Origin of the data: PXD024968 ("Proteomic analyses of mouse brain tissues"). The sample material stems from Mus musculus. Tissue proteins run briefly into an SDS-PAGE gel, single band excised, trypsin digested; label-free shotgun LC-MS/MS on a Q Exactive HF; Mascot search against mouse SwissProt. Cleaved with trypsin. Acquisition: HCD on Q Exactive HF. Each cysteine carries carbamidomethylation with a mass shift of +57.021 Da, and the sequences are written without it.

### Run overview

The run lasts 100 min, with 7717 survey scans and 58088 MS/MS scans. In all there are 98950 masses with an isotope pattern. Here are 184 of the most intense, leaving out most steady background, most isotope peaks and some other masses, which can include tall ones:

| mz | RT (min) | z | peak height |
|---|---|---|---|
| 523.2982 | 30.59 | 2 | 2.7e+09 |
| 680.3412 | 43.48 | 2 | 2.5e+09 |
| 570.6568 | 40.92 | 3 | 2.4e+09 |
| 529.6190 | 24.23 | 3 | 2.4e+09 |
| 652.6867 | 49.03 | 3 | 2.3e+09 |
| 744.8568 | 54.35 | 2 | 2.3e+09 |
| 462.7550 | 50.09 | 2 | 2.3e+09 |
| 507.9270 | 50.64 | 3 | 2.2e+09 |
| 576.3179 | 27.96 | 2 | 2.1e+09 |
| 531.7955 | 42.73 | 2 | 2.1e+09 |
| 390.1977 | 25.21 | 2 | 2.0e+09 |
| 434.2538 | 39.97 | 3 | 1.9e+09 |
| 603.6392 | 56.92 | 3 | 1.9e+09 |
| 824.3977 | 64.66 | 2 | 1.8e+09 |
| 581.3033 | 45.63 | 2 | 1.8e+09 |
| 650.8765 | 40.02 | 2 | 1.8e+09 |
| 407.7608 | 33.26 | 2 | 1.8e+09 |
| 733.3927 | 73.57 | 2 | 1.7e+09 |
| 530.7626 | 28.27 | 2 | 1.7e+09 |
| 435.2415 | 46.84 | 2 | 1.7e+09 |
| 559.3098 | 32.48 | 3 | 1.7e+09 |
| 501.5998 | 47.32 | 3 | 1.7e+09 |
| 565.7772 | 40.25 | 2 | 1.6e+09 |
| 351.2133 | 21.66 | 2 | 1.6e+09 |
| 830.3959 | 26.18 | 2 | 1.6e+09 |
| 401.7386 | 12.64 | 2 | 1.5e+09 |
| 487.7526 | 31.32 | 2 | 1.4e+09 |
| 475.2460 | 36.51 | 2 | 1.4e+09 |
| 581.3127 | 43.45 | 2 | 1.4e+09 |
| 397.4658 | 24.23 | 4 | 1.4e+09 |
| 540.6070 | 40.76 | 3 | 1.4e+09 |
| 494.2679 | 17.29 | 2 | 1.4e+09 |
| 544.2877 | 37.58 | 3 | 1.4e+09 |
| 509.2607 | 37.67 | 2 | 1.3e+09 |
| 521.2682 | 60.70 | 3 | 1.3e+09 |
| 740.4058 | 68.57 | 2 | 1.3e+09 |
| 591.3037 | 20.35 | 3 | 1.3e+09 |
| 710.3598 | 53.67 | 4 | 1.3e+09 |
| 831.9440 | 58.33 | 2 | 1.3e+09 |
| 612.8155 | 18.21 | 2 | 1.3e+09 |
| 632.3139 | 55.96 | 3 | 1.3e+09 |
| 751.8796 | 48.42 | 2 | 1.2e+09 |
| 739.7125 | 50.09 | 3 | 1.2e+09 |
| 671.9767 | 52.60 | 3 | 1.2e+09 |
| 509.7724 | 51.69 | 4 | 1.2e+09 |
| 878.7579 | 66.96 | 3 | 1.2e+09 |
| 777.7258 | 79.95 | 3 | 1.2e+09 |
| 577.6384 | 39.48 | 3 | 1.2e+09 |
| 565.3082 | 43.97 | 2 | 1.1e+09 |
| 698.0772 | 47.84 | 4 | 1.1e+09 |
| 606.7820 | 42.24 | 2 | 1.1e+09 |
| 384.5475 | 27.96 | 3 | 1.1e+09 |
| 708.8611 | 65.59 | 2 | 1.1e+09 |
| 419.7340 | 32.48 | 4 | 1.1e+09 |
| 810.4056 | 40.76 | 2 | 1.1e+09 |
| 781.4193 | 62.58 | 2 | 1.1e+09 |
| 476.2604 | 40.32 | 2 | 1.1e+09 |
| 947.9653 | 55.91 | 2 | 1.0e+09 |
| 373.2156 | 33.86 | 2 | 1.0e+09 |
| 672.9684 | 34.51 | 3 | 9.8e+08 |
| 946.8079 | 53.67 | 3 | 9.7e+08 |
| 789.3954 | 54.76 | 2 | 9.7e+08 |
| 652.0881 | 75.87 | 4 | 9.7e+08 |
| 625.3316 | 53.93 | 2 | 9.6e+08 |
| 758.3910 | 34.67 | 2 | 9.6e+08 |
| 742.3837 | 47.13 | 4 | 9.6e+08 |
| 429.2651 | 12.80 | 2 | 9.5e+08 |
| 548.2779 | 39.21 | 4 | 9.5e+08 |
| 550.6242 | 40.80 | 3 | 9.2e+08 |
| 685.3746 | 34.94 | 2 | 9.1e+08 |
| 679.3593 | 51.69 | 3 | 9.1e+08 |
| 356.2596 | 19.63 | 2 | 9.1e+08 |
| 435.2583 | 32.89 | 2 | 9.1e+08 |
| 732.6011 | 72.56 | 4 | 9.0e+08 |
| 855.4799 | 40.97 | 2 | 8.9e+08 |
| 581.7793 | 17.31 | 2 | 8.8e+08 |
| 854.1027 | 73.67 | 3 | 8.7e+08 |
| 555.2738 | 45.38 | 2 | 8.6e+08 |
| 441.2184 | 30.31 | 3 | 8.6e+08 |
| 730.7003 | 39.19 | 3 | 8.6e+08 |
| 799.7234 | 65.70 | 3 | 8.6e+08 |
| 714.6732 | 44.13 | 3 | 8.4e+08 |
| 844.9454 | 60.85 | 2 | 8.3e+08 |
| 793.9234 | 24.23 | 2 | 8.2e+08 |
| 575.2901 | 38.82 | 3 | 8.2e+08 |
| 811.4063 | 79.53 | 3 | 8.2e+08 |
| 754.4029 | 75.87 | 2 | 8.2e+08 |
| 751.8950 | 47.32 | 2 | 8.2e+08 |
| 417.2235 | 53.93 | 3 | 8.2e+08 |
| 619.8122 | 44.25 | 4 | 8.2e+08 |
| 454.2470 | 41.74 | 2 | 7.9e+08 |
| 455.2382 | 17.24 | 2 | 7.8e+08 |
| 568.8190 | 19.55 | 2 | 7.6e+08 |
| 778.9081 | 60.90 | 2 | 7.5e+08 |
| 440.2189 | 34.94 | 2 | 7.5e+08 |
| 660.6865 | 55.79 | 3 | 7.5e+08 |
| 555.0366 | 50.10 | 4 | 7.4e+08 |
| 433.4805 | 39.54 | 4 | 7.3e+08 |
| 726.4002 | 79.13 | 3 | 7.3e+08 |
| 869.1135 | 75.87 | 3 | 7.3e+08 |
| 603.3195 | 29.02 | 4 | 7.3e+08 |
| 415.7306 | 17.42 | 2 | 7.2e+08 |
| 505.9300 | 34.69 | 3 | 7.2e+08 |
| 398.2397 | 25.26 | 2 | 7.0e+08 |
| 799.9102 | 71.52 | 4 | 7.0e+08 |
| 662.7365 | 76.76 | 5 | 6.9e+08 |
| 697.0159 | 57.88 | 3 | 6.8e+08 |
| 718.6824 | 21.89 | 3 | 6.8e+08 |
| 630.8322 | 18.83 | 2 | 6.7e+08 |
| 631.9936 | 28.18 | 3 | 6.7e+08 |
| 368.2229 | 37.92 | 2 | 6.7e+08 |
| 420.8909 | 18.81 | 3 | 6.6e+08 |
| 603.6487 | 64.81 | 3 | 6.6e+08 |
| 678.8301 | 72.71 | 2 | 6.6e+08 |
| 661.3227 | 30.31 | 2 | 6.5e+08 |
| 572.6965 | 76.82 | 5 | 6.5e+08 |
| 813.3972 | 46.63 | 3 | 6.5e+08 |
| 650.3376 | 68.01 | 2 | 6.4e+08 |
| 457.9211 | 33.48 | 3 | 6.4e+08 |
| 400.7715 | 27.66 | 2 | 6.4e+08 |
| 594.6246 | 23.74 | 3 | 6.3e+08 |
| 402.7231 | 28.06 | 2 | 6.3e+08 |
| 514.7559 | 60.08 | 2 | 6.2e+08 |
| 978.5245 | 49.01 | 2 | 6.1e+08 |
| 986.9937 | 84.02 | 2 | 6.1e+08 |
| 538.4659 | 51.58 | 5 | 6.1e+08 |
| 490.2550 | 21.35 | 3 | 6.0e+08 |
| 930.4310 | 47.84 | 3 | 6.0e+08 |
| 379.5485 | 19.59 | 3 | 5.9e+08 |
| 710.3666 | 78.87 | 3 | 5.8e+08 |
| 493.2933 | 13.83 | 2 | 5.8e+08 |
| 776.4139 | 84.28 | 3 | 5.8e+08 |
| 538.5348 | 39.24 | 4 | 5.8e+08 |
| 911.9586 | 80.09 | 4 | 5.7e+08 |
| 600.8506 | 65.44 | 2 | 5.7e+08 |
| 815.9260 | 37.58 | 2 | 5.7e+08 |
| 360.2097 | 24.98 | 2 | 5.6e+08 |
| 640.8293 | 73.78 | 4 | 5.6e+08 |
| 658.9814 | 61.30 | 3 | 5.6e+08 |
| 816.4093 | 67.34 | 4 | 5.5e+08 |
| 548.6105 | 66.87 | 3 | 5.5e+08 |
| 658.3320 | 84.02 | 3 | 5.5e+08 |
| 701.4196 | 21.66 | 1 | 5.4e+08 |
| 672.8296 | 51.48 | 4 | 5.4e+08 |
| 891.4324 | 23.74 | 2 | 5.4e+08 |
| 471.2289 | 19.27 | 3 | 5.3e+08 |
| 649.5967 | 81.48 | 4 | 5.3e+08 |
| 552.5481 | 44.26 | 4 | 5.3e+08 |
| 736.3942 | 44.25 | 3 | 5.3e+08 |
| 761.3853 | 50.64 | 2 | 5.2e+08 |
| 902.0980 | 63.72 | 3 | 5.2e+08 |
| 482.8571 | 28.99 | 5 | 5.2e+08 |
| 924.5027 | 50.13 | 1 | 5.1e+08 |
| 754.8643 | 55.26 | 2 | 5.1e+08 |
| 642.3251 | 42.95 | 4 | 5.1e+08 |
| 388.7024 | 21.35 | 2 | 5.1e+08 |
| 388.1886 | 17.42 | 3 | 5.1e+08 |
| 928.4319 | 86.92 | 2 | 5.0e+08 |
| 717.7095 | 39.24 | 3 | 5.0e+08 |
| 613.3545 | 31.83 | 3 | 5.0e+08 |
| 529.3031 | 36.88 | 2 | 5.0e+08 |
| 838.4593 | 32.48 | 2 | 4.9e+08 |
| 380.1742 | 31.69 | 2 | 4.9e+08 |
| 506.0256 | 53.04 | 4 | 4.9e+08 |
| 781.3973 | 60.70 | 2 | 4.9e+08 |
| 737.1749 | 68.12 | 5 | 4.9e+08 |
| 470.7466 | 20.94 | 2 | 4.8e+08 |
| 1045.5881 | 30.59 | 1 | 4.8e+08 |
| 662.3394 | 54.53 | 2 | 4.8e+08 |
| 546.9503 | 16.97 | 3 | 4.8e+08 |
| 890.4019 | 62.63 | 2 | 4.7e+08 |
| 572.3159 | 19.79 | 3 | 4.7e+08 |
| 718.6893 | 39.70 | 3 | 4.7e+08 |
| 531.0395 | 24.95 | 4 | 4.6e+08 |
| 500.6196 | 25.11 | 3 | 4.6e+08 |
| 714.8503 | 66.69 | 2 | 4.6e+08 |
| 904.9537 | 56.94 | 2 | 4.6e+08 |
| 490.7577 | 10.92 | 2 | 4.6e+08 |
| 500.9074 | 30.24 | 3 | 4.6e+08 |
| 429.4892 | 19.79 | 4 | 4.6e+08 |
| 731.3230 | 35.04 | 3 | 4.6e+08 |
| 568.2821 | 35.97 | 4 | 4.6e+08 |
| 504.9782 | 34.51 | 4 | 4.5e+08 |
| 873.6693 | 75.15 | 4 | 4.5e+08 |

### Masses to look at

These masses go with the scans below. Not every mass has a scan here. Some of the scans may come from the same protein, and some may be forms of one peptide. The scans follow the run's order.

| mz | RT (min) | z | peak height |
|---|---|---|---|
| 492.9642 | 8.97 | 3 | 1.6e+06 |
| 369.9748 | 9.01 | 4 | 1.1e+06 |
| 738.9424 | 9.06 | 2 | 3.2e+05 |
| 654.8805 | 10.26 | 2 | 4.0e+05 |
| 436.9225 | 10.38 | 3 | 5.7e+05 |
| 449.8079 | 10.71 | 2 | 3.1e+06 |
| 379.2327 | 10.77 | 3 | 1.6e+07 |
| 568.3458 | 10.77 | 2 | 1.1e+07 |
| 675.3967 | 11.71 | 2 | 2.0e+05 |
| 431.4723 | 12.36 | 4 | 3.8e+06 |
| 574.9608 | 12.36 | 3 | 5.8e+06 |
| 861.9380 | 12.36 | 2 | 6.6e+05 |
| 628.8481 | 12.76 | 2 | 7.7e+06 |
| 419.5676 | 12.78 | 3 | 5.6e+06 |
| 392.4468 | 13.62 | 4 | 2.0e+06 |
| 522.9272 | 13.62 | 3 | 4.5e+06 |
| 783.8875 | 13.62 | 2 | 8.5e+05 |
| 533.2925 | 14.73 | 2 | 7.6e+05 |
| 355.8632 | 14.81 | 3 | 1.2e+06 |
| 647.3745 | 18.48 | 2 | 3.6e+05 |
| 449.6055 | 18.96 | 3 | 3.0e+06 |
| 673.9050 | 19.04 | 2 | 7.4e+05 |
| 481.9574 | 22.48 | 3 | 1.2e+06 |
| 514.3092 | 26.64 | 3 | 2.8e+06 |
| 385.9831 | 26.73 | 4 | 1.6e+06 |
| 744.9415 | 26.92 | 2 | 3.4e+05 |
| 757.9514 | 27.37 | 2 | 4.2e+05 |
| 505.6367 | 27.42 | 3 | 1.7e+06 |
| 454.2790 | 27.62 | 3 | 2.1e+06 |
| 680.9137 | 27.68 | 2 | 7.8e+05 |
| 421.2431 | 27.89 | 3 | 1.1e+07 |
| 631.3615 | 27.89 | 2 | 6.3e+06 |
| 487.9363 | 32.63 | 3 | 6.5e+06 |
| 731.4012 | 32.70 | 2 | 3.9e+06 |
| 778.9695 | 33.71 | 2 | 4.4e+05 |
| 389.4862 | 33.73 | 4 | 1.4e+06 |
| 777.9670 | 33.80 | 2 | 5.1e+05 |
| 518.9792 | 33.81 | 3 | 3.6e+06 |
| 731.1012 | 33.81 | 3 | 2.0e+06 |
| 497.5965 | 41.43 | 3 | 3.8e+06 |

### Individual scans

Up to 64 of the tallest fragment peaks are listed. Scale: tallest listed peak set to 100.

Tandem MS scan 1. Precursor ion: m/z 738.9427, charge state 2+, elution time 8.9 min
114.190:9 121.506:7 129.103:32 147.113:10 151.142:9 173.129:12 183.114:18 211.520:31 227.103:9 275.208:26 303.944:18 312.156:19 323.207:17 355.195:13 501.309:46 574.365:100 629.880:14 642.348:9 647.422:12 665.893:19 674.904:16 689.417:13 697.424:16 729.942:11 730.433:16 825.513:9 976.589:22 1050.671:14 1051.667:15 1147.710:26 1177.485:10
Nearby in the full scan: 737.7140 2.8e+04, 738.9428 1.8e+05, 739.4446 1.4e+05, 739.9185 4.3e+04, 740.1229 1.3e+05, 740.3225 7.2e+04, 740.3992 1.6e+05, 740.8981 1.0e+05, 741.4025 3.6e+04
Fragment annotation: 129.103 -> y1-H2O, 147.113 -> y1, 173.129 -> a2, 183.114 -> b2-H2O, 227.103 -> internal EP, 275.208 -> y2, 312.156 -> b3-H2O, 323.207 -> internal PPK, 501.309 -> y4, 574.365 -> y10++, 629.880 -> y11-H2O++, 647.422 -> internal PPKKPV, 665.893 -> b12++, 689.417 -> y12++, 697.424 -> y6, 729.942 -> precursor-H2O++, 730.433 -> precursor-NH3++, 825.513 -> y7, 976.589 -> b9, 1050.671 -> y9, 1051.667 -> y9 isotope, 1147.710 -> y10
Top candidate: VTEPPKKPVPEKK (very high, 99%)

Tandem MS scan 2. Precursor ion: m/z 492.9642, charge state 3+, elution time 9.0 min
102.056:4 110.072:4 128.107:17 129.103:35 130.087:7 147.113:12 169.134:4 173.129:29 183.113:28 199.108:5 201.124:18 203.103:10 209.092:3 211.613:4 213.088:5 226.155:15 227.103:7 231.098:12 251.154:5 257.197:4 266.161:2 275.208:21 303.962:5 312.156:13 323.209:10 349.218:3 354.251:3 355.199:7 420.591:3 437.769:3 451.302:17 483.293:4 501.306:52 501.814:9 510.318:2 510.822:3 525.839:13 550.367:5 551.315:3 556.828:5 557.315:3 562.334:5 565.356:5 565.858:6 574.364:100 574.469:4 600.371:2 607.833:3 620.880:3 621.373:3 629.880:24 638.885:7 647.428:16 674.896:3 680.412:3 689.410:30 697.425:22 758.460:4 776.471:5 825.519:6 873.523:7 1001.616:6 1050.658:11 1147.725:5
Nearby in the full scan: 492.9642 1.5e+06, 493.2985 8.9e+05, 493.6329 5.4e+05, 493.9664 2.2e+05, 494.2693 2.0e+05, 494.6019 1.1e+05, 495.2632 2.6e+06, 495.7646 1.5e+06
The same neutral mass as scan 1, at another charge and at about the same time. Shared peaks include that scan's y2, y4, y6, y7, y9, y10, y10++ and y12++.
Fragment annotation: 102.056 -> imm E, 129.103 -> y1-H2O, 130.087 -> y1-NH3, 147.113 -> y1, 173.129 -> a2, 183.113 -> b2-H2O, 199.108 -> internal EP-CO, 201.124 -> b2, 203.103 -> internal TE-CO, 209.092 -> internal EP-H2O, 213.088 -> internal TE-H2O, 226.155 -> internal PK, 227.103 -> internal EP, 231.098 -> internal TE, 251.154 -> y4++, 257.197 -> y2-H2O, 275.208 -> y2, 312.156 -> b3-H2O, 323.209 -> internal PPK, 349.218 -> y6++, 354.251 -> internal PKK, 355.199 -> internal PEK, 451.302 -> internal PPKK, 483.293 -> y4-H2O, 501.306 -> y4, 525.839 -> y9++, 551.315 -> internal PVPEK, 565.356 -> y10-H2O++, 565.858 -> y10-NH3++, 574.364 -> y10++, 600.371 -> y5, 629.880 -> y11-H2O++, 638.885 -> y11++, 647.428 -> internal PPKKPV, 680.412 -> y12-H2O++, 689.410 -> y12++, 697.425 -> y6, 825.519 -> y7, 1050.658 -> y9, 1147.725 -> y10
Top candidate: VTEPPKKPVPEKK (very high, 99%)

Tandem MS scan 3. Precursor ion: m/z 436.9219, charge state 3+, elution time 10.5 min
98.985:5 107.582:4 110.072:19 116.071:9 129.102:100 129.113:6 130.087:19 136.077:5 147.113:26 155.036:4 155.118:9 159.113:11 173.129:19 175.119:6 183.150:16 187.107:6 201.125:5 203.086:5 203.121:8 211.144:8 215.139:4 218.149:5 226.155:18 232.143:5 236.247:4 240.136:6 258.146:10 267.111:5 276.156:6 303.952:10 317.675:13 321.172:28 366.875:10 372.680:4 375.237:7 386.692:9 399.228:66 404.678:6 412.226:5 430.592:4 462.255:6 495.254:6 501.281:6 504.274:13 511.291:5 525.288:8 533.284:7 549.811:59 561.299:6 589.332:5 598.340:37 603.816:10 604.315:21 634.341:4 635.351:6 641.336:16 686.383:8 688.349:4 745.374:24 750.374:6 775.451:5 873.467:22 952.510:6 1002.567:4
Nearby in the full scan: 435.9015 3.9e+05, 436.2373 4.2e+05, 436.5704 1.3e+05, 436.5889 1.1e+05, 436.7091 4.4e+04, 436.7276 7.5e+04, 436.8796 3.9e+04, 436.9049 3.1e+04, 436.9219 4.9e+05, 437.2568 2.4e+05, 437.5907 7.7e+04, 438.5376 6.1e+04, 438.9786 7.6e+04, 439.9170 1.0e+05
Fragment annotation: 129.102 -> y1-H2O, 130.087 -> y1-NH3, 147.113 -> y1, 183.150 -> a2, 211.144 -> b2, 258.146 -> y2-H2O, 276.156 -> y2, 366.875 -> y10+++, 399.228 -> y11+++, 462.255 -> y4, 501.281 -> y9++, 549.811 -> y10++, 589.332 -> y11-H2O++, 598.340 -> y11++, 688.349 -> y6, 745.374 -> y7, 873.467 -> y8
Top candidate: IPPKKGPEVSEK (very high, 99%)

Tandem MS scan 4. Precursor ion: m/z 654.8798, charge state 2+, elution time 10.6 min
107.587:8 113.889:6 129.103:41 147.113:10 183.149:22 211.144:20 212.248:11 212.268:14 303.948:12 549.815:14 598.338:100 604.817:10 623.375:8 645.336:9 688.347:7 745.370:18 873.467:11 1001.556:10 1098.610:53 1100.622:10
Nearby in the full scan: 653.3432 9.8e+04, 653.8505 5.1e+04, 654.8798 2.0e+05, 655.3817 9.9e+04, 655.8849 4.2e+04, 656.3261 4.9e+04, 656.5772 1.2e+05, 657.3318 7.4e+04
The same neutral mass as scan 3, at another charge and at about the same time. The peaks in common include that scan's b2, y1, y6, y7, y8, y10++ and y11++.
Fragment annotation: 129.103 -> y1-H2O, 147.113 -> y1, 183.149 -> a2, 211.144 -> b2, 549.815 -> y10++, 598.338 -> y11++, 688.347 -> y6, 745.370 -> y7, 873.467 -> y8, 1001.556 -> y9, 1098.610 -> y10
Top candidate: IPPKKGPEVSEK (very high, 99%)

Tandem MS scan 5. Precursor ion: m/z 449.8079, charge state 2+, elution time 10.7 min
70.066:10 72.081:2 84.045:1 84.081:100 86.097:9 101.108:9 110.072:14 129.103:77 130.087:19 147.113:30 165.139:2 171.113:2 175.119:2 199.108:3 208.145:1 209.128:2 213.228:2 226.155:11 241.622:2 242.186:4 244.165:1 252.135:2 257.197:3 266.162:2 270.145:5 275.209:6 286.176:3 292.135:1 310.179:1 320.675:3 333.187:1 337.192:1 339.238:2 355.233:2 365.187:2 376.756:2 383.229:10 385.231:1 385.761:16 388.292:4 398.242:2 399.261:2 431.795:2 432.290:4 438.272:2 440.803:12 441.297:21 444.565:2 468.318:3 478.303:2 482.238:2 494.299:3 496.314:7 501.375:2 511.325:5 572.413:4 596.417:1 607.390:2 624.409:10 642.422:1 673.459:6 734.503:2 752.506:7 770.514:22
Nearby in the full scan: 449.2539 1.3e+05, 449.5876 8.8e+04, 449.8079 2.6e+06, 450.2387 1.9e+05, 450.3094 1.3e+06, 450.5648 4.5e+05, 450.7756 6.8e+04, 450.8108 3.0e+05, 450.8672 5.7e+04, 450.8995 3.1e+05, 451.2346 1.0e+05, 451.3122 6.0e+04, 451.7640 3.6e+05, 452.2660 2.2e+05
Fragment annotation: 70.066 -> imm P, 84.081 -> imm K-NH3, 86.097 -> imm L/I, 101.108 -> a1, 129.103 -> y1-H2O, 130.087 -> y1-NH3, 147.113 -> y1, 171.113 -> internal PT-CO, 199.108 -> internal PT, 208.145 -> b2-H2O, 209.128 -> b2-NH3, 226.155 -> b2, 242.186 -> internal LK, 252.135 -> internal PTA-H2O, 257.197 -> y2-H2O, 270.145 -> internal PTA, 275.209 -> y2, 286.176 -> internal TAL, 310.179 -> b3-NH3, 376.756 -> b7++, 383.229 -> internal PTAL, 385.761 -> y7++, 388.292 -> y3, 398.242 -> b4, 399.261 -> internal TALL, 440.803 -> precursor-H2O++, 441.297 -> precursor-NH3++, 494.299 -> b5-NH3, 496.314 -> internal PTALL, 501.375 -> y4, 511.325 -> b5, 572.413 -> y5, 596.417 -> a6, 624.409 -> b6, 673.459 -> y6, 752.506 -> b7, 770.514 -> y7
Top candidate: KPTALLKK (very high, 99%)

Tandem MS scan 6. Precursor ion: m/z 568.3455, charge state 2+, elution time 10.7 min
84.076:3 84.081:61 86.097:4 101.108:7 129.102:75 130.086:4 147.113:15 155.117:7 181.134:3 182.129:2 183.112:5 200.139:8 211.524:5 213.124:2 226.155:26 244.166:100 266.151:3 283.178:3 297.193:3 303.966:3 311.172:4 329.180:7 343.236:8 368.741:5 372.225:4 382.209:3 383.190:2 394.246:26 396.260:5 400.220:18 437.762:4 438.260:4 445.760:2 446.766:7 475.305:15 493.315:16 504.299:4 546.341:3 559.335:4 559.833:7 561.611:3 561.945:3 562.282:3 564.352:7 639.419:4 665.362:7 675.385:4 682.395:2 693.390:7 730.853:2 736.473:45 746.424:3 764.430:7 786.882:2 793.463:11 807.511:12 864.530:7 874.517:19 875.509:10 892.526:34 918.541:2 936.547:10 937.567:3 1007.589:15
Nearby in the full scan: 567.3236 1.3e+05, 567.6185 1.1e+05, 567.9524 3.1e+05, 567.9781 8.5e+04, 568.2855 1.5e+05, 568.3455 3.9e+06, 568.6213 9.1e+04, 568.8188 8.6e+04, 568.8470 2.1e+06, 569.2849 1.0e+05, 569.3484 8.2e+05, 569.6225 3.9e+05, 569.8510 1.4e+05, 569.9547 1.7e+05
Fragment annotation: 84.081 -> imm K-NH3, 101.108 -> a1, 129.102 -> y1-H2O, 130.086 -> y1-NH3, 147.113 -> y1, 182.129 -> b2-H2O, 183.112 -> b2-NH3, 200.139 -> b2, 226.155 -> y2-H2O, 244.166 -> y2, 266.151 -> internal APP, 297.193 -> internal PAK, 311.172 -> b3-H2O, 329.180 -> b3, 343.236 -> y3, 368.741 -> y7++, 372.225 -> a4, 382.209 -> b4-H2O, 383.190 -> b4-NH3, 394.246 -> internal PPAK, 396.260 -> internal PAKV, 400.220 -> b4, 437.762 -> b9-H2O++, 446.766 -> b9++, 493.315 -> internal PPAKV, 504.299 -> y10++, 559.335 -> precursor-H2O++, 559.833 -> precursor-NH3++, 639.419 -> y6, 665.362 -> b7, 736.473 -> y7, 793.463 -> b8, 807.511 -> y8, 864.530 -> a9, 874.517 -> b9-H2O, 892.526 -> b9, 918.541 -> y9-H2O, 936.547 -> y9, 1007.589 -> y10
Top candidate: KAEAPPAKVPK (very high, 99%)

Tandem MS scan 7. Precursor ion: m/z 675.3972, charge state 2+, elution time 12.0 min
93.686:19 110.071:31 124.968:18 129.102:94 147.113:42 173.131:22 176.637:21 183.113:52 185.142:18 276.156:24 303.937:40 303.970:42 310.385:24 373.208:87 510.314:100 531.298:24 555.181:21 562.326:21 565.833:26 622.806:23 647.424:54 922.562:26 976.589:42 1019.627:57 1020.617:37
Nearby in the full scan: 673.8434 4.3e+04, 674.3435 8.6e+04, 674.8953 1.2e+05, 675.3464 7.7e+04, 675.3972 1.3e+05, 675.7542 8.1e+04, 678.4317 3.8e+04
Fragment annotation: 129.102 -> y1-H2O, 147.113 -> y1, 173.131 -> a2, 183.113 -> b2-H2O, 276.156 -> y2, 373.208 -> y3, 510.314 -> y9++, 565.833 -> y10-H2O++, 647.424 -> internal PPKKPV, 976.589 -> b9, 1019.627 -> y9
Top candidate: VTEPPKKPVPEK picked at isotope +1 (high, 90%)

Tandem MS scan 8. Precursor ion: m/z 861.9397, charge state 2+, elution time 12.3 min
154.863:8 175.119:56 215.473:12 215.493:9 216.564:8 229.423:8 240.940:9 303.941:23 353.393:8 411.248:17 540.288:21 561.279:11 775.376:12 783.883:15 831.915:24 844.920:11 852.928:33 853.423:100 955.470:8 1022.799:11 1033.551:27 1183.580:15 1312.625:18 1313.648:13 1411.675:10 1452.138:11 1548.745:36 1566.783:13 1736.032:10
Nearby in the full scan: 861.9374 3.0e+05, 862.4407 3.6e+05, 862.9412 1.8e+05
Fragment annotation: 175.119 -> y1, 411.248 -> y3, 540.288 -> y4, 561.279 -> b4, 775.376 -> y12-NH3++, 783.883 -> y12++, 852.928 -> precursor-H2O++, 853.423 -> precursor-NH3++, 955.470 -> b7, 1033.551 -> y8, 1183.580 -> b9, 1312.625 -> b10, 1411.675 -> b11, 1548.745 -> b12, 1566.783 -> y12
Top candidate: RFQEEHKVEEVHR (very high, 99%)

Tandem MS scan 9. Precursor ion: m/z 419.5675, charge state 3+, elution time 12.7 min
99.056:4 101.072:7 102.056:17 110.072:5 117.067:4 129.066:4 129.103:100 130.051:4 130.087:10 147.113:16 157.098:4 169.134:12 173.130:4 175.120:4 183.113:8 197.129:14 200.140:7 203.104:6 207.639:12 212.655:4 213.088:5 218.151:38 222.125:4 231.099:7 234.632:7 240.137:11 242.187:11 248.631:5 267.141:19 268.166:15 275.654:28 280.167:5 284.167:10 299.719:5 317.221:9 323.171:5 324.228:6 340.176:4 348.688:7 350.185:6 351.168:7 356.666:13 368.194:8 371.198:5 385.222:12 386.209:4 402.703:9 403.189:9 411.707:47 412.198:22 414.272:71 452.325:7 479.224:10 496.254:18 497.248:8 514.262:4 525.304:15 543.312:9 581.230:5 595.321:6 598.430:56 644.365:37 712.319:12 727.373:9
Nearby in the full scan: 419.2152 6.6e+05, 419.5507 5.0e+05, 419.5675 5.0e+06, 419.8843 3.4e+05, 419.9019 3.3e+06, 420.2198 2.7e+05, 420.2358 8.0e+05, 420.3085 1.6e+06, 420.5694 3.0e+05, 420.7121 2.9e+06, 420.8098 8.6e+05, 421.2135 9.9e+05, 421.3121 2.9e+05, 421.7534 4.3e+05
Fragment annotation: 101.072 -> imm Q, 102.056 -> a1, 129.103 -> y1-H2O, 130.087 -> y1-NH3, 147.113 -> y1, 200.140 -> y2-H2O, 207.639 -> y4++, 218.151 -> y2, 240.137 -> b2-H2O, 248.631 -> b4-H2O++, 268.166 -> internal PVA, 317.221 -> y3, 348.688 -> b6-H2O++, 368.194 -> b3-H2O, 385.222 -> internal KQQ, 386.209 -> b3, 414.272 -> y4, 496.254 -> b4-H2O, 514.262 -> b4, 525.304 -> y5-H2O, 543.312 -> y5, 595.321 -> b5-H2O, 644.365 -> y6
Top candidate: EKQQVTEPVAK (very high, 99%)

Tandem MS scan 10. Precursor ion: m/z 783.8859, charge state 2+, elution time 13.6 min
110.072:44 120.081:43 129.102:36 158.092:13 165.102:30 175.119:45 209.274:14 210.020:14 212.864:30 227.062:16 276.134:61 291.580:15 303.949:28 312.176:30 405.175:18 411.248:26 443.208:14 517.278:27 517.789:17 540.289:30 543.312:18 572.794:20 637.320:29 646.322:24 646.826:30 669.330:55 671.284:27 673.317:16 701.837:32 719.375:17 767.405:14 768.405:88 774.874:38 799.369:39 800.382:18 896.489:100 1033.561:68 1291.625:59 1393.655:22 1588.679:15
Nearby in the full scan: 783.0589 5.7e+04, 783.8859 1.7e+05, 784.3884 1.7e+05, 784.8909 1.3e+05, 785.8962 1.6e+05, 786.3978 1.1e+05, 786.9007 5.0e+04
Against scan 8, the neutral mass is about 156.11 Da lighter. Shared peaks include scan 8's y1, y3, y4 and y8. Moved by the same mass: scan 8's b4 to 405.175 (b3 here), b7 to 799.369 (b6 here).
Fragment annotation: 110.072 -> imm H, 120.081 -> imm F, 158.092 -> y1-NH3, 175.119 -> y1, 276.134 -> b2, 312.176 -> y2, 405.175 -> b3, 411.248 -> y3, 517.278 -> y8++, 540.289 -> y4, 572.794 -> y9-H2O++, 637.320 -> y10-H2O++, 646.322 -> y10++, 646.826 -> y10++ isotope, 669.330 -> y5, 671.284 -> b5, 701.837 -> y11-NH3++, 768.405 -> y6, 774.874 -> precursor-H2O++, 799.369 -> b6, 896.489 -> y7, 1033.561 -> y8, 1291.625 -> y10
Top candidate: FQEEHKVEEVHR (very high, 99%)

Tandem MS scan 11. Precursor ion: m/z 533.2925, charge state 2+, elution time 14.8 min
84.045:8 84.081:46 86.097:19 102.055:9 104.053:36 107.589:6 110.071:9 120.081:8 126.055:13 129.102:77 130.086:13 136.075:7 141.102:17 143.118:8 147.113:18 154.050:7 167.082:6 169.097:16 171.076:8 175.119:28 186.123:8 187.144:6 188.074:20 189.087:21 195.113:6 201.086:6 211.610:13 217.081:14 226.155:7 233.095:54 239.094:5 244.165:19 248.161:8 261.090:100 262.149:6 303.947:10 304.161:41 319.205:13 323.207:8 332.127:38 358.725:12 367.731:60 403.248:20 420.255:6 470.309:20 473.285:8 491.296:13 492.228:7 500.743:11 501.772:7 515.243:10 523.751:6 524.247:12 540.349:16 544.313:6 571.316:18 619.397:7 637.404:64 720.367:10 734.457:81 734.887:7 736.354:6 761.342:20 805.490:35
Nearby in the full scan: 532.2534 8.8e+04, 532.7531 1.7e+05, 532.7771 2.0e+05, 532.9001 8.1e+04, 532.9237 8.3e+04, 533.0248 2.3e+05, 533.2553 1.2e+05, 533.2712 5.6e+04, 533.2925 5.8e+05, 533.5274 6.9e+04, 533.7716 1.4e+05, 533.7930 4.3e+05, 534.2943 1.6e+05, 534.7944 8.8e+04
Fragment annotation: 84.045 -> imm E-H2O, 84.081 -> imm K-NH3, 102.055 -> imm E, 104.053 -> imm M, 129.102 -> y1-H2O, 130.086 -> y1-NH3, 141.102 -> internal AP-CO, 147.113 -> y1, 169.097 -> internal AP, 195.113 -> internal PP, 201.086 -> internal EA, 226.155 -> y2-H2O, 233.095 -> a2, 244.165 -> y2, 261.090 -> b2, 319.205 -> y6++, 323.207 -> internal PPK, 332.127 -> b3, 367.731 -> y7++, 403.248 -> y8++, 491.296 -> internal PPPKA, 540.349 -> y5, 637.404 -> y6, 734.457 -> y7, 805.490 -> y8
Top candidate: MEAPPPKAPK (very high, 99%)

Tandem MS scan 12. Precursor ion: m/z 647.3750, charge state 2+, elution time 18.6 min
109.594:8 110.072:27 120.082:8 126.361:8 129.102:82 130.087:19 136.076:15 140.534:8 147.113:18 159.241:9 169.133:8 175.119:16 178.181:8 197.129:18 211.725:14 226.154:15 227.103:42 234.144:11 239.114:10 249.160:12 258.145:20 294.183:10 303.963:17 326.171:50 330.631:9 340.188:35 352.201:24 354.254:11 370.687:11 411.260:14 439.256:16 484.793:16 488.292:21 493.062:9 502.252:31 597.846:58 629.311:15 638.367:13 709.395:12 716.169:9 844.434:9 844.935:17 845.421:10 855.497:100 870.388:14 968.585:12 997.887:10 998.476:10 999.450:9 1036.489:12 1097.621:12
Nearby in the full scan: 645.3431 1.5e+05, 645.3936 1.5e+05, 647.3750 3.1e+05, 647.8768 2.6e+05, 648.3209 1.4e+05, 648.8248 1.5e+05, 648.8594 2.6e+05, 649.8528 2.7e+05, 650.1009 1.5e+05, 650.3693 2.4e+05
Fragment annotation: 129.102 -> y1-H2O, 130.087 -> y1-NH3, 147.113 -> y1, 169.133 -> a2, 197.129 -> b2, 226.154 -> internal PK, 227.103 -> internal PE, 258.145 -> y2-H2O, 326.171 -> b3, 340.188 -> internal PEI, 411.260 -> a4, 439.256 -> b4, 484.793 -> y8++, 502.252 -> y4, 597.846 -> y10++, 638.367 -> precursor-H2O++, 709.395 -> internal PKKPEE, 855.497 -> y7, 968.585 -> y8, 1097.621 -> y9
Top candidate: VPEIPKKPEEK (very high, 99%)

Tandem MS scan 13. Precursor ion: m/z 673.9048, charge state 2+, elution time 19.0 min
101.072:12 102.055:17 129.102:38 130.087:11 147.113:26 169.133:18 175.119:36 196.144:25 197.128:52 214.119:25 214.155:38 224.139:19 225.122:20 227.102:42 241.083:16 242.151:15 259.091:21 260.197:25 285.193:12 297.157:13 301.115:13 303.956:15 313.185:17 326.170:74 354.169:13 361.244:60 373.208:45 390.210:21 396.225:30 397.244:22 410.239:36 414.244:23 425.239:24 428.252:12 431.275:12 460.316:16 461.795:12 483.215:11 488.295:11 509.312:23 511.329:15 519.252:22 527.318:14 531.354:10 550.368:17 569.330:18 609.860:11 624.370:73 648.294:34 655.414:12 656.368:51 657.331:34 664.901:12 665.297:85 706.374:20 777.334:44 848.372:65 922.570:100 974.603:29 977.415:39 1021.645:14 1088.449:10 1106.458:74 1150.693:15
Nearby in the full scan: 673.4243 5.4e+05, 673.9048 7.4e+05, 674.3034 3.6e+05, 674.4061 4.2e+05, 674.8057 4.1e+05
Fragment annotation: 102.055 -> imm E, 129.102 -> y1-H2O, 130.087 -> y1-NH3, 147.113 -> y1, 169.133 -> a2, 197.128 -> b2, 326.170 -> b3, 373.208 -> y3, 397.244 -> a4, 425.239 -> b4, 511.329 -> y9++, 550.368 -> internal PKKPV, 569.330 -> y5, 624.370 -> y11++, 664.901 -> precursor-H2O++, 922.570 -> y8, 974.603 -> b9, 1021.645 -> y9, 1150.693 -> y10
Top candidate: VPEVPKKPVPEK (very high, 99%)

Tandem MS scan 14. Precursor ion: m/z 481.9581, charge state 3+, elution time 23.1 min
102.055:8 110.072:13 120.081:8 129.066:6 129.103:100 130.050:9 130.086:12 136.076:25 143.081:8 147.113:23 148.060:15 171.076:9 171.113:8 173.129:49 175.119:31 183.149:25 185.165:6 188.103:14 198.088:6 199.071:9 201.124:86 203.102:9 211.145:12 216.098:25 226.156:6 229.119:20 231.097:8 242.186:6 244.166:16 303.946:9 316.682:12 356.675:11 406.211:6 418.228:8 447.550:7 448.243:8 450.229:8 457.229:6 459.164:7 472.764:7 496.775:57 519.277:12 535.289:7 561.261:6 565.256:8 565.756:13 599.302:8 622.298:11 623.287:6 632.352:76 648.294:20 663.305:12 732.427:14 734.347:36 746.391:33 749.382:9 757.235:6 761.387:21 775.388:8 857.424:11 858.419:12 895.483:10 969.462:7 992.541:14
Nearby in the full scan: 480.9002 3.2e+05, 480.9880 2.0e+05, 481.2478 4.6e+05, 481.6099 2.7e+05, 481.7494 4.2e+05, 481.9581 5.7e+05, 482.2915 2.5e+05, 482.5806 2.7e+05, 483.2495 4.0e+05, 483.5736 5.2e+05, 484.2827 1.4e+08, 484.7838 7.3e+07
Fragment annotation: 102.055 -> imm E, 129.103 -> y1-H2O, 130.086 -> y1-NH3, 147.113 -> y1, 226.156 -> y2-H2O, 242.186 -> b2, 244.166 -> y2, 448.243 -> y8++, 496.775 -> y9++, 599.302 -> y5, 895.483 -> y8, 992.541 -> y9
Top candidate: LKPLPPKAPEEPK (high, 90%)

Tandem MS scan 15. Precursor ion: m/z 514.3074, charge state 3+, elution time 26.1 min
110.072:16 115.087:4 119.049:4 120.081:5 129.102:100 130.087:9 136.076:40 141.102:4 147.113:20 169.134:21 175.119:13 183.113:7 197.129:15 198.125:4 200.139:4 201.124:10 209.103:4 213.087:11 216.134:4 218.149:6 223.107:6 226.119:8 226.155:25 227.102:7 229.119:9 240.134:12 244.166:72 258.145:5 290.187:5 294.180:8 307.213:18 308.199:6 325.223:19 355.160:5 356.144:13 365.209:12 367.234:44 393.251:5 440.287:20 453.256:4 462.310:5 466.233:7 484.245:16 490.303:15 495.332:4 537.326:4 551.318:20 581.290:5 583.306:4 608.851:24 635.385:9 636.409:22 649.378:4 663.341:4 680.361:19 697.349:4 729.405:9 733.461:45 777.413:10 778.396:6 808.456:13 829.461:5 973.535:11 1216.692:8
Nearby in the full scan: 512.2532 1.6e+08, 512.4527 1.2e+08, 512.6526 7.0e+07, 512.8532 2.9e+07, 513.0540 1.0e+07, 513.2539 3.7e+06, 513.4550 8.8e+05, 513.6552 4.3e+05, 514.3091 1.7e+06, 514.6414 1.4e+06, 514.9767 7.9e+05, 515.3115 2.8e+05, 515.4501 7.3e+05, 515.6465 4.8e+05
Fragment annotation: 129.102 -> y1-H2O, 130.087 -> y1-NH3, 147.113 -> y1, 169.134 -> internal PV-CO, 197.129 -> internal PV, 226.155 -> b2, 227.102 -> internal PE, 240.134 -> internal EK-H2O, 244.166 -> y2, 258.145 -> internal EK, 294.180 -> internal PVP, 307.213 -> b3-H2O, 308.199 -> b3-NH3, 325.223 -> b3, 356.144 -> internal PEE, 367.234 -> y7++, 393.251 -> internal PVPV, 440.287 -> y4, 453.256 -> b8++, 490.303 -> internal PPVPV, 551.318 -> b5, 581.290 -> internal PEEKP, 608.851 -> y11++, 636.409 -> y6, 649.378 -> b12++, 663.341 -> b6-NH3, 680.361 -> b6, 733.461 -> y7, 808.456 -> b7, 1216.692 -> y11
Top candidate: KPVPEEKPPVPVPK (very high, 99%)

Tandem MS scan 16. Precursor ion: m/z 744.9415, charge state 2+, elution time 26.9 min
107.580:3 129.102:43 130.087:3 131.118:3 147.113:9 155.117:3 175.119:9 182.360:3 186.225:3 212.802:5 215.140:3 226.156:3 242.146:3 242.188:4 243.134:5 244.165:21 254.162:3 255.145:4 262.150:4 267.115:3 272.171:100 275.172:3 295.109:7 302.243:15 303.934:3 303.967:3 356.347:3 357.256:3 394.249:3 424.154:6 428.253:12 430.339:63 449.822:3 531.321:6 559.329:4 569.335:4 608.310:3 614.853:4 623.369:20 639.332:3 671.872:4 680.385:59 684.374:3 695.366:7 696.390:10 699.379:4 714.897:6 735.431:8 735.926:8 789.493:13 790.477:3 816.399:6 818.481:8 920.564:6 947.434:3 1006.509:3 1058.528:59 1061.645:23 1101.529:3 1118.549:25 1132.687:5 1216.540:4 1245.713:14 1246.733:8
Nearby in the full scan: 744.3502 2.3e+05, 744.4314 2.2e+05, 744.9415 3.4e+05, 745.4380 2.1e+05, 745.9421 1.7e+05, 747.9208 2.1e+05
Fragment annotation: 129.102 -> y1-H2O, 130.087 -> y1-NH3, 147.113 -> y1, 226.156 -> y2-H2O, 244.165 -> y2, 428.253 -> b4, 531.321 -> y10++, 569.335 -> y5, 614.853 -> b12-NH3++, 623.369 -> b12++, 735.926 -> precursor-H2O++, 920.564 -> b9, 1061.645 -> y10, 1132.687 -> y11, 1245.713 -> b12
Top candidate: KVEAPPAKVPEVPK (high, 90%)

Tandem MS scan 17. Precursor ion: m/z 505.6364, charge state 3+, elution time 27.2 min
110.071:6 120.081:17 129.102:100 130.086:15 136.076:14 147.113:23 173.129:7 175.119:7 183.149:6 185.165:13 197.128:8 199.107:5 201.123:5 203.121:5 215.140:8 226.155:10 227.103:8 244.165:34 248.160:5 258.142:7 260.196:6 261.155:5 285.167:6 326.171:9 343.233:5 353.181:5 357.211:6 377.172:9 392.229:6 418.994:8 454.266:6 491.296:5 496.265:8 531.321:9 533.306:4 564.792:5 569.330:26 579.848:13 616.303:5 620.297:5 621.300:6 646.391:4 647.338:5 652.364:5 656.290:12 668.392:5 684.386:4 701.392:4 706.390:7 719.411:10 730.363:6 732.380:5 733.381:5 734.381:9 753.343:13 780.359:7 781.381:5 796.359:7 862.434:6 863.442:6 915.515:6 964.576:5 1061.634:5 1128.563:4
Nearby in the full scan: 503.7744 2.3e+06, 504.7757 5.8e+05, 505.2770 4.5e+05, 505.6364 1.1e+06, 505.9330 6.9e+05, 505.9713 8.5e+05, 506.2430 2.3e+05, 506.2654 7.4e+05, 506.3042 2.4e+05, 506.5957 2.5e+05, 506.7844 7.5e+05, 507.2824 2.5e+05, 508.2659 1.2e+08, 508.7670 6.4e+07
Fragment annotation: 129.102 -> y1-H2O, 130.086 -> y1-NH3, 147.113 -> y1, 226.155 -> y2-H2O, 244.165 -> y2, 285.167 -> y5++, 326.171 -> internal VEP, 343.233 -> y3, 357.211 -> b3, 454.266 -> b4, 491.296 -> internal PPPAK, 531.321 -> y10++, 533.306 -> b5-H2O, 569.330 -> y5, 579.848 -> y11++, 668.392 -> y6, 701.392 -> b7-H2O, 719.411 -> b7, 964.576 -> y9, 1061.634 -> y10
Top candidate: KVEPPPAKVPEVPK (very high, 99%)

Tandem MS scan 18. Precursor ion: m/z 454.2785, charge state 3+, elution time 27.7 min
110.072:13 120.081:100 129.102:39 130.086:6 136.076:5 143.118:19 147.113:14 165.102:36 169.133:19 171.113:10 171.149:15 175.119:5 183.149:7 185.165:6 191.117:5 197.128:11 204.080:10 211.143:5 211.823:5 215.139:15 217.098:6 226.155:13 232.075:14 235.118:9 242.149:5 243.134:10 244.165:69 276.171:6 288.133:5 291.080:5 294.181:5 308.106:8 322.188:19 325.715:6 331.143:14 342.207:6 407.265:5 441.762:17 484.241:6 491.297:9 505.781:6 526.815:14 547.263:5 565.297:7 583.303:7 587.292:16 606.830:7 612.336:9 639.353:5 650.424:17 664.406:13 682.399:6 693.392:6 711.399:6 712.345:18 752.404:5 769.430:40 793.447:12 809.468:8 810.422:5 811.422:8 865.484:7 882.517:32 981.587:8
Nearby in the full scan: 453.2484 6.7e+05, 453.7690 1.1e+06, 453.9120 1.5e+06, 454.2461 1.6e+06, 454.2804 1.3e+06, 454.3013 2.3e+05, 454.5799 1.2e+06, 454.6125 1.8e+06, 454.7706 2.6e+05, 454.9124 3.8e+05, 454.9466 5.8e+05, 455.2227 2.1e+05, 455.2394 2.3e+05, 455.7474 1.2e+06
Fragment annotation: 129.102 -> y1-H2O, 130.086 -> y1-NH3, 147.113 -> y1, 226.155 -> b2, 244.165 -> y2, 325.715 -> y6++, 484.241 -> b4, 612.336 -> b5, 650.424 -> y6, 693.392 -> b6-H2O, 711.399 -> b6
Top candidate: KPEEKVPVPIPK (very high, 99%)
Another precursor seems to contribute: FCAVISGRPQPK [z=3] - 308.106 -> b2, 682.399 -> y6, 769.430 -> y7, 882.517 -> y8, 981.587 -> y9

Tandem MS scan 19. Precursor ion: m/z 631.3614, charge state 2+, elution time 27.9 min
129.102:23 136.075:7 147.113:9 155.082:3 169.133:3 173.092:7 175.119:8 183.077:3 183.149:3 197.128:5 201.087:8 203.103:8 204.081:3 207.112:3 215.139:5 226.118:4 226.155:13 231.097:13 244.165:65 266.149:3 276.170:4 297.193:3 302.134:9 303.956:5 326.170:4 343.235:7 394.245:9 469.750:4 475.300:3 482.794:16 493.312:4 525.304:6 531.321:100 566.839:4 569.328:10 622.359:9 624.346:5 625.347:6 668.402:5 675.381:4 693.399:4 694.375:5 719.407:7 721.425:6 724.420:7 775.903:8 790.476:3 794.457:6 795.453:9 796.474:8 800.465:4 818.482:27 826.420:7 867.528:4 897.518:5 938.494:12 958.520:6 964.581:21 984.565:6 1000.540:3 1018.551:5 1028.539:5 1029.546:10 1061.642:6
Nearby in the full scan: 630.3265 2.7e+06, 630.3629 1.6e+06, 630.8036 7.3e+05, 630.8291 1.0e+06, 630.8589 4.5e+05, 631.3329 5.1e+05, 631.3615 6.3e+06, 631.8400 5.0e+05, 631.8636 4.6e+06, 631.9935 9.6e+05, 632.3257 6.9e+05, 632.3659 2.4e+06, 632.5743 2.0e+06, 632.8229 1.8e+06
Relative to scan 16, the neutral mass is about 227.16 Da lighter. Recurring here: scan 16's y1, y2, y5, y10 and y10++. Moved by the same mass: scan 16's b4 to 201.087 (b2 here), b9 to 693.399 (b7 here), b12 to 1018.551 (b10 here).
Fragment annotation: 129.102 -> y1-H2O, 147.113 -> y1, 169.133 -> internal VP-CO, 173.092 -> a2, 183.077 -> b2-H2O, 197.128 -> internal VP, 201.087 -> b2, 226.155 -> y2-H2O, 244.165 -> y2, 266.149 -> internal APP, 297.193 -> internal PAK, 326.170 -> internal VPE, 343.235 -> y3, 394.245 -> internal PPAK, 482.794 -> y9++, 493.312 -> internal PPAKV, 531.321 -> y10++, 566.839 -> y11++, 569.328 -> y5, 622.359 -> precursor-H2O++, 668.402 -> y6, 675.381 -> b7-H2O, 693.399 -> b7, 867.528 -> y8, 964.581 -> y9, 1000.540 -> b10-H2O, 1018.551 -> b10, 1061.642 -> y10
Top candidate: EAPPAKVPEVPK (very high, 99%)

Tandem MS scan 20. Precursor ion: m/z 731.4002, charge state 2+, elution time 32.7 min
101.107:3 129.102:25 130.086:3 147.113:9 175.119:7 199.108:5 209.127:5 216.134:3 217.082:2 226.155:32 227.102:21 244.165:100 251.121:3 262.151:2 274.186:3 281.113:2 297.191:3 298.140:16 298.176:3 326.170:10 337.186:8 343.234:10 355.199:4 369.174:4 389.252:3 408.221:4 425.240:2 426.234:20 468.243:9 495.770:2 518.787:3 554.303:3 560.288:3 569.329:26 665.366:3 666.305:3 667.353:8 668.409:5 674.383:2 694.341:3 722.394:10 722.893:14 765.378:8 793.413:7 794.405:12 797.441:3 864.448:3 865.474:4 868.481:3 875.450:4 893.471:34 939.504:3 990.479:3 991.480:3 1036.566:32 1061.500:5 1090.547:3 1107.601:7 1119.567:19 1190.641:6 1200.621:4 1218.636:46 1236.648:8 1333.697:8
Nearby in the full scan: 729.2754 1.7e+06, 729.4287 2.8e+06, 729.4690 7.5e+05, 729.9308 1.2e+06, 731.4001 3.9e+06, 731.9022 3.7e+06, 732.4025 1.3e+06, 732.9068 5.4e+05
Fragment annotation: 101.107 -> a1, 129.102 -> y1-H2O, 130.086 -> y1-NH3, 147.113 -> y1, 199.108 -> internal PE-CO, 209.127 -> b2-NH3, 226.155 -> b2, 227.102 -> internal PE, 244.165 -> y2, 298.140 -> internal PEA, 326.170 -> internal EVP, 337.186 -> b3-H2O, 343.234 -> y3, 355.199 -> b3, 369.174 -> internal EAPA, 408.221 -> b4-H2O, 425.240 -> internal VPEV, 426.234 -> b4, 468.243 -> internal PAAEV, 495.770 -> b10++, 518.787 -> y10++, 554.303 -> y11++, 560.288 -> b11++, 569.329 -> y5, 665.366 -> b7, 667.353 -> y13++, 722.394 -> precursor-H2O++, 722.893 -> precursor-NH3++, 794.405 -> b8, 797.441 -> y7, 865.474 -> a9, 868.481 -> y8, 893.471 -> b9, 1036.566 -> y10, 1107.601 -> y11, 1119.567 -> b11, 1190.641 -> a12, 1200.621 -> b12-H2O, 1218.636 -> b12, 1236.648 -> y12, 1333.697 -> y13
Top candidate: KPEAPAAEVPEVPK (very high, 99%)

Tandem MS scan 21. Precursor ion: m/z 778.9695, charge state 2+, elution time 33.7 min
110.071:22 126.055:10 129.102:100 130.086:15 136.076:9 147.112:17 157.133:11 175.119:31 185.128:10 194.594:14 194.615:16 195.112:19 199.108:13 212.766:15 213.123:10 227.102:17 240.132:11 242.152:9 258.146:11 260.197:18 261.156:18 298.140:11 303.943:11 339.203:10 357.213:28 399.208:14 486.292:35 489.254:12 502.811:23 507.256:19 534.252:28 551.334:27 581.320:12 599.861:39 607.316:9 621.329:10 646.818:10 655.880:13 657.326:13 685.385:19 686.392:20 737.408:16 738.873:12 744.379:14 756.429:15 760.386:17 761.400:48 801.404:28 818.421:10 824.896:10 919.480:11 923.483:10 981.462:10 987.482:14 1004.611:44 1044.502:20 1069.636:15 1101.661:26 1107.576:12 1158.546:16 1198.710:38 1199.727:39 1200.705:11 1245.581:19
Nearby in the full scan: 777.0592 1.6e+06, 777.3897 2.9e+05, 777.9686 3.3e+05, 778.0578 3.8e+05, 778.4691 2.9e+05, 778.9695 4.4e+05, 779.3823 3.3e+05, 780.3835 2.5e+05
Fragment annotation: 129.102 -> y1-H2O, 130.086 -> y1-NH3, 147.112 -> y1, 260.197 -> y2, 339.203 -> b3-H2O, 357.213 -> b3, 486.292 -> y4, 502.811 -> y9++, 551.334 -> y10++, 599.861 -> y11++, 655.880 -> y12-NH3++, 1004.611 -> y9, 1069.636 -> b10, 1101.661 -> y10, 1198.710 -> y11
Top candidate: KVEPPPPPKVPEIK picked at isotope +2 (high, 85%)

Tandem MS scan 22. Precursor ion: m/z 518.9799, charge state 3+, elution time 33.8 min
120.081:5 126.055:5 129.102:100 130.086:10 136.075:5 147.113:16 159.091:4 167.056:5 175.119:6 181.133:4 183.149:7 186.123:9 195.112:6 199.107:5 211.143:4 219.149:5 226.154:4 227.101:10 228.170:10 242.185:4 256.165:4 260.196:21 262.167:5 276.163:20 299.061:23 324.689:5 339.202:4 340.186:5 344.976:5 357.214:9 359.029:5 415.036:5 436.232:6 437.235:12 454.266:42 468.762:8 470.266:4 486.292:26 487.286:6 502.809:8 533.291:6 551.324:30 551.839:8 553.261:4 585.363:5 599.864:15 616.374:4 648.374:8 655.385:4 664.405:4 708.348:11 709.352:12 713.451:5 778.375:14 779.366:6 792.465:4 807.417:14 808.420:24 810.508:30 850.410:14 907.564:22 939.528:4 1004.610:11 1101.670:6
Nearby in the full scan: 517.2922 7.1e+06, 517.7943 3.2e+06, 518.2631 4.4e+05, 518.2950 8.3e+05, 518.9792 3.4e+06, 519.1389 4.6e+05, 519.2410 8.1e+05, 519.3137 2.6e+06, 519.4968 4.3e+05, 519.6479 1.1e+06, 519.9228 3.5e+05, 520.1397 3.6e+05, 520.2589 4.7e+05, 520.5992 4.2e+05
Fragment annotation: 129.102 -> y1-H2O, 130.086 -> y1-NH3, 147.113 -> y1, 195.112 -> internal PP, 199.107 -> internal EP-CO, 211.143 -> b2-NH3, 226.154 -> internal PK, 227.101 -> internal EP, 228.170 -> b2, 242.185 -> y2-H2O, 260.196 -> y2, 276.163 -> b5++, 324.689 -> b6++, 339.202 -> b3-H2O, 340.186 -> b3-NH3, 357.214 -> b3, 437.235 -> b4-NH3, 454.266 -> b4, 486.292 -> y4, 502.809 -> y9++, 551.324 -> b5, 585.363 -> y5, 599.864 -> y11++, 648.374 -> b6, 655.385 -> y12-H2O++, 664.405 -> internal PKVPEI, 713.451 -> y6, 810.508 -> y7, 907.564 -> y8, 1004.610 -> y9, 1101.670 -> y10
Top candidate: KVEPPPPPKVPEIK (very high, 99%)

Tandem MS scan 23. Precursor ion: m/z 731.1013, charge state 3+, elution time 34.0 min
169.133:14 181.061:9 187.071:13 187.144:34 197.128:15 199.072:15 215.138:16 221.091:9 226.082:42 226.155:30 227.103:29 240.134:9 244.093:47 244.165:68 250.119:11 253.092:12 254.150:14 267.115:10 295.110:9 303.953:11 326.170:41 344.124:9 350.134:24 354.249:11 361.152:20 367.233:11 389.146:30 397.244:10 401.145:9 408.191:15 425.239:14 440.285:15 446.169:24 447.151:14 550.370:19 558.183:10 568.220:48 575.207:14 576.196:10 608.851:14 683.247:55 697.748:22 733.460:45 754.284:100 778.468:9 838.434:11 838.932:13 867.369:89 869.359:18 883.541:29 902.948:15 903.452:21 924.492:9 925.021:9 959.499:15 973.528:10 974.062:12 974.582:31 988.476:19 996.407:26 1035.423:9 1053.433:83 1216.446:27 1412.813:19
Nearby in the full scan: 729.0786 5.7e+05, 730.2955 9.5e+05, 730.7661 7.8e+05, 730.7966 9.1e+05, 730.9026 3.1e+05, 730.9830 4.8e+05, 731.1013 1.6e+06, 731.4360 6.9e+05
Fragment annotation: 169.133 -> a2, 197.128 -> b2, 226.155 -> y2-H2O, 244.165 -> y2, 326.170 -> b3, 354.249 -> internal PKK, 367.233 -> y7++, 397.244 -> a4, 425.239 -> b4, 440.285 -> y4, 550.370 -> internal PKKPV, 608.851 -> y11++, 697.748 -> y19+++, 733.460 -> y7, 974.062 -> b18++, 1412.813 -> y13
Top candidate: VPEVPKKPVPEEKPPVPVPK picked at isotope +1 (high, 90%)

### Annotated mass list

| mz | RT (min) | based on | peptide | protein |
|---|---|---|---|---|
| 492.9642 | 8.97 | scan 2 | VTEPPKKPVPEKK | Ttn |
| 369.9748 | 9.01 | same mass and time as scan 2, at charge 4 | VTEPPKKPVPEKK | Ttn |
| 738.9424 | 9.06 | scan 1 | VTEPPKKPVPEKK | Ttn |
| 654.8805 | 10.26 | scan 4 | IPPKKGPEVSEK | Ttn |
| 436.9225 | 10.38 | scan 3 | IPPKKGPEVSEK | Ttn |
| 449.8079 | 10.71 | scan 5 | KPTALLKK | Ttn |
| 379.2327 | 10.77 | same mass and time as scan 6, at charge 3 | KAEAPPAKVPK | Ttn |
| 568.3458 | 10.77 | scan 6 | KAEAPPAKVPK | Ttn |
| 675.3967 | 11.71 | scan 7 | VTEPPKKPVPEK picked at isotope +1 | Ttn |
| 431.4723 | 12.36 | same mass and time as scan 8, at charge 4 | RFQEEHKVEEVHR | Ttn |
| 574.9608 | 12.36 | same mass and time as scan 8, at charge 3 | RFQEEHKVEEVHR | Ttn |
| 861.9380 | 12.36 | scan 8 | RFQEEHKVEEVHR | Ttn |
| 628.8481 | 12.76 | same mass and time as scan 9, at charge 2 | EKQQVTEPVAK | Ttn |
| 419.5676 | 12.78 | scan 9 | EKQQVTEPVAK | Ttn |
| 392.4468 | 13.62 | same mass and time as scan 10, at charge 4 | FQEEHKVEEVHR | Ttn |
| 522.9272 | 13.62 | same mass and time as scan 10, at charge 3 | FQEEHKVEEVHR | Ttn |
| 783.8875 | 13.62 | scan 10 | FQEEHKVEEVHR | Ttn |
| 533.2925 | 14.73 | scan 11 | MEAPPPKAPK | Ttn |
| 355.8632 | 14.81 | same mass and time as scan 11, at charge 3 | MEAPPPKAPK | Ttn |
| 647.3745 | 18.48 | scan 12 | VPEIPKKPEEK | Ttn |
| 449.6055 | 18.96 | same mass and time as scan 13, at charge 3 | VPEVPKKPVPEK | Ttn |
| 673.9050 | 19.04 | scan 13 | VPEVPKKPVPEK | Ttn |
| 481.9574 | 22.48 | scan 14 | LKPLPPKAPEEPK | Ttn |
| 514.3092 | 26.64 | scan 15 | KPVPEEKPPVPVPK | Ttn |
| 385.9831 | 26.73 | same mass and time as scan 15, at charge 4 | KPVPEEKPPVPVPK | Ttn |
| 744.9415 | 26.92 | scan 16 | KVEAPPAKVPEVPK | Ttn |
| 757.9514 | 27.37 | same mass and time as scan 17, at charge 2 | KVEPPPAKVPEVPK | Ttn |
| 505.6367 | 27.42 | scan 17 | KVEPPPAKVPEVPK | Ttn |
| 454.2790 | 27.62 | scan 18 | KPEEKVPVPIPK | Ttn |
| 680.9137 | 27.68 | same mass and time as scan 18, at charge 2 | KPEEKVPVPIPK | Ttn |
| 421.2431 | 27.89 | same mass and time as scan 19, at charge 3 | EAPPAKVPEVPK | Ttn |
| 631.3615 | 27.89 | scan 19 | EAPPAKVPEVPK | Ttn |
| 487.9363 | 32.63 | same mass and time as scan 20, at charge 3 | KPEAPAAEVPEVPK | Ttn |
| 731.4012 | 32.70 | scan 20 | KPEAPAAEVPEVPK | Ttn |
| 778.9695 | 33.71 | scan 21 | KVEPPPPPKVPEIK picked at isotope +2 | Ttn |
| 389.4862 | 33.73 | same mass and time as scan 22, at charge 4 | KVEPPPPPKVPEIK | Ttn |
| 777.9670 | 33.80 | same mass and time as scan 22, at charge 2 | KVEPPPPPKVPEIK | Ttn |
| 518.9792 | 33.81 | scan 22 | KVEPPPPPKVPEIK | Ttn |
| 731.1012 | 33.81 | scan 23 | VPEVPKKPVPEEKPPVPVPK picked at isotope +1 | Ttn |
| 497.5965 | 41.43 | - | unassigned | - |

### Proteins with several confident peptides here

- Scans 1, 2, 3, 4, 5, 6, 7, 8, 9, 10, 11, 12, 13, 14, 15, 16, 17, 18, 19, 20, 21, 22 and 23: 20 peptides of Titin (Ttn, A2ASS6). These scans cover residues 10705-10717, 10732-10742, 10882-10899, 10908-10947, 10956-10969, 10977-10994, 11106-11119, 11222-11232, 11342-11354, 11372-11383, 11835-11848 and 12356-12368 of its 35213 residues.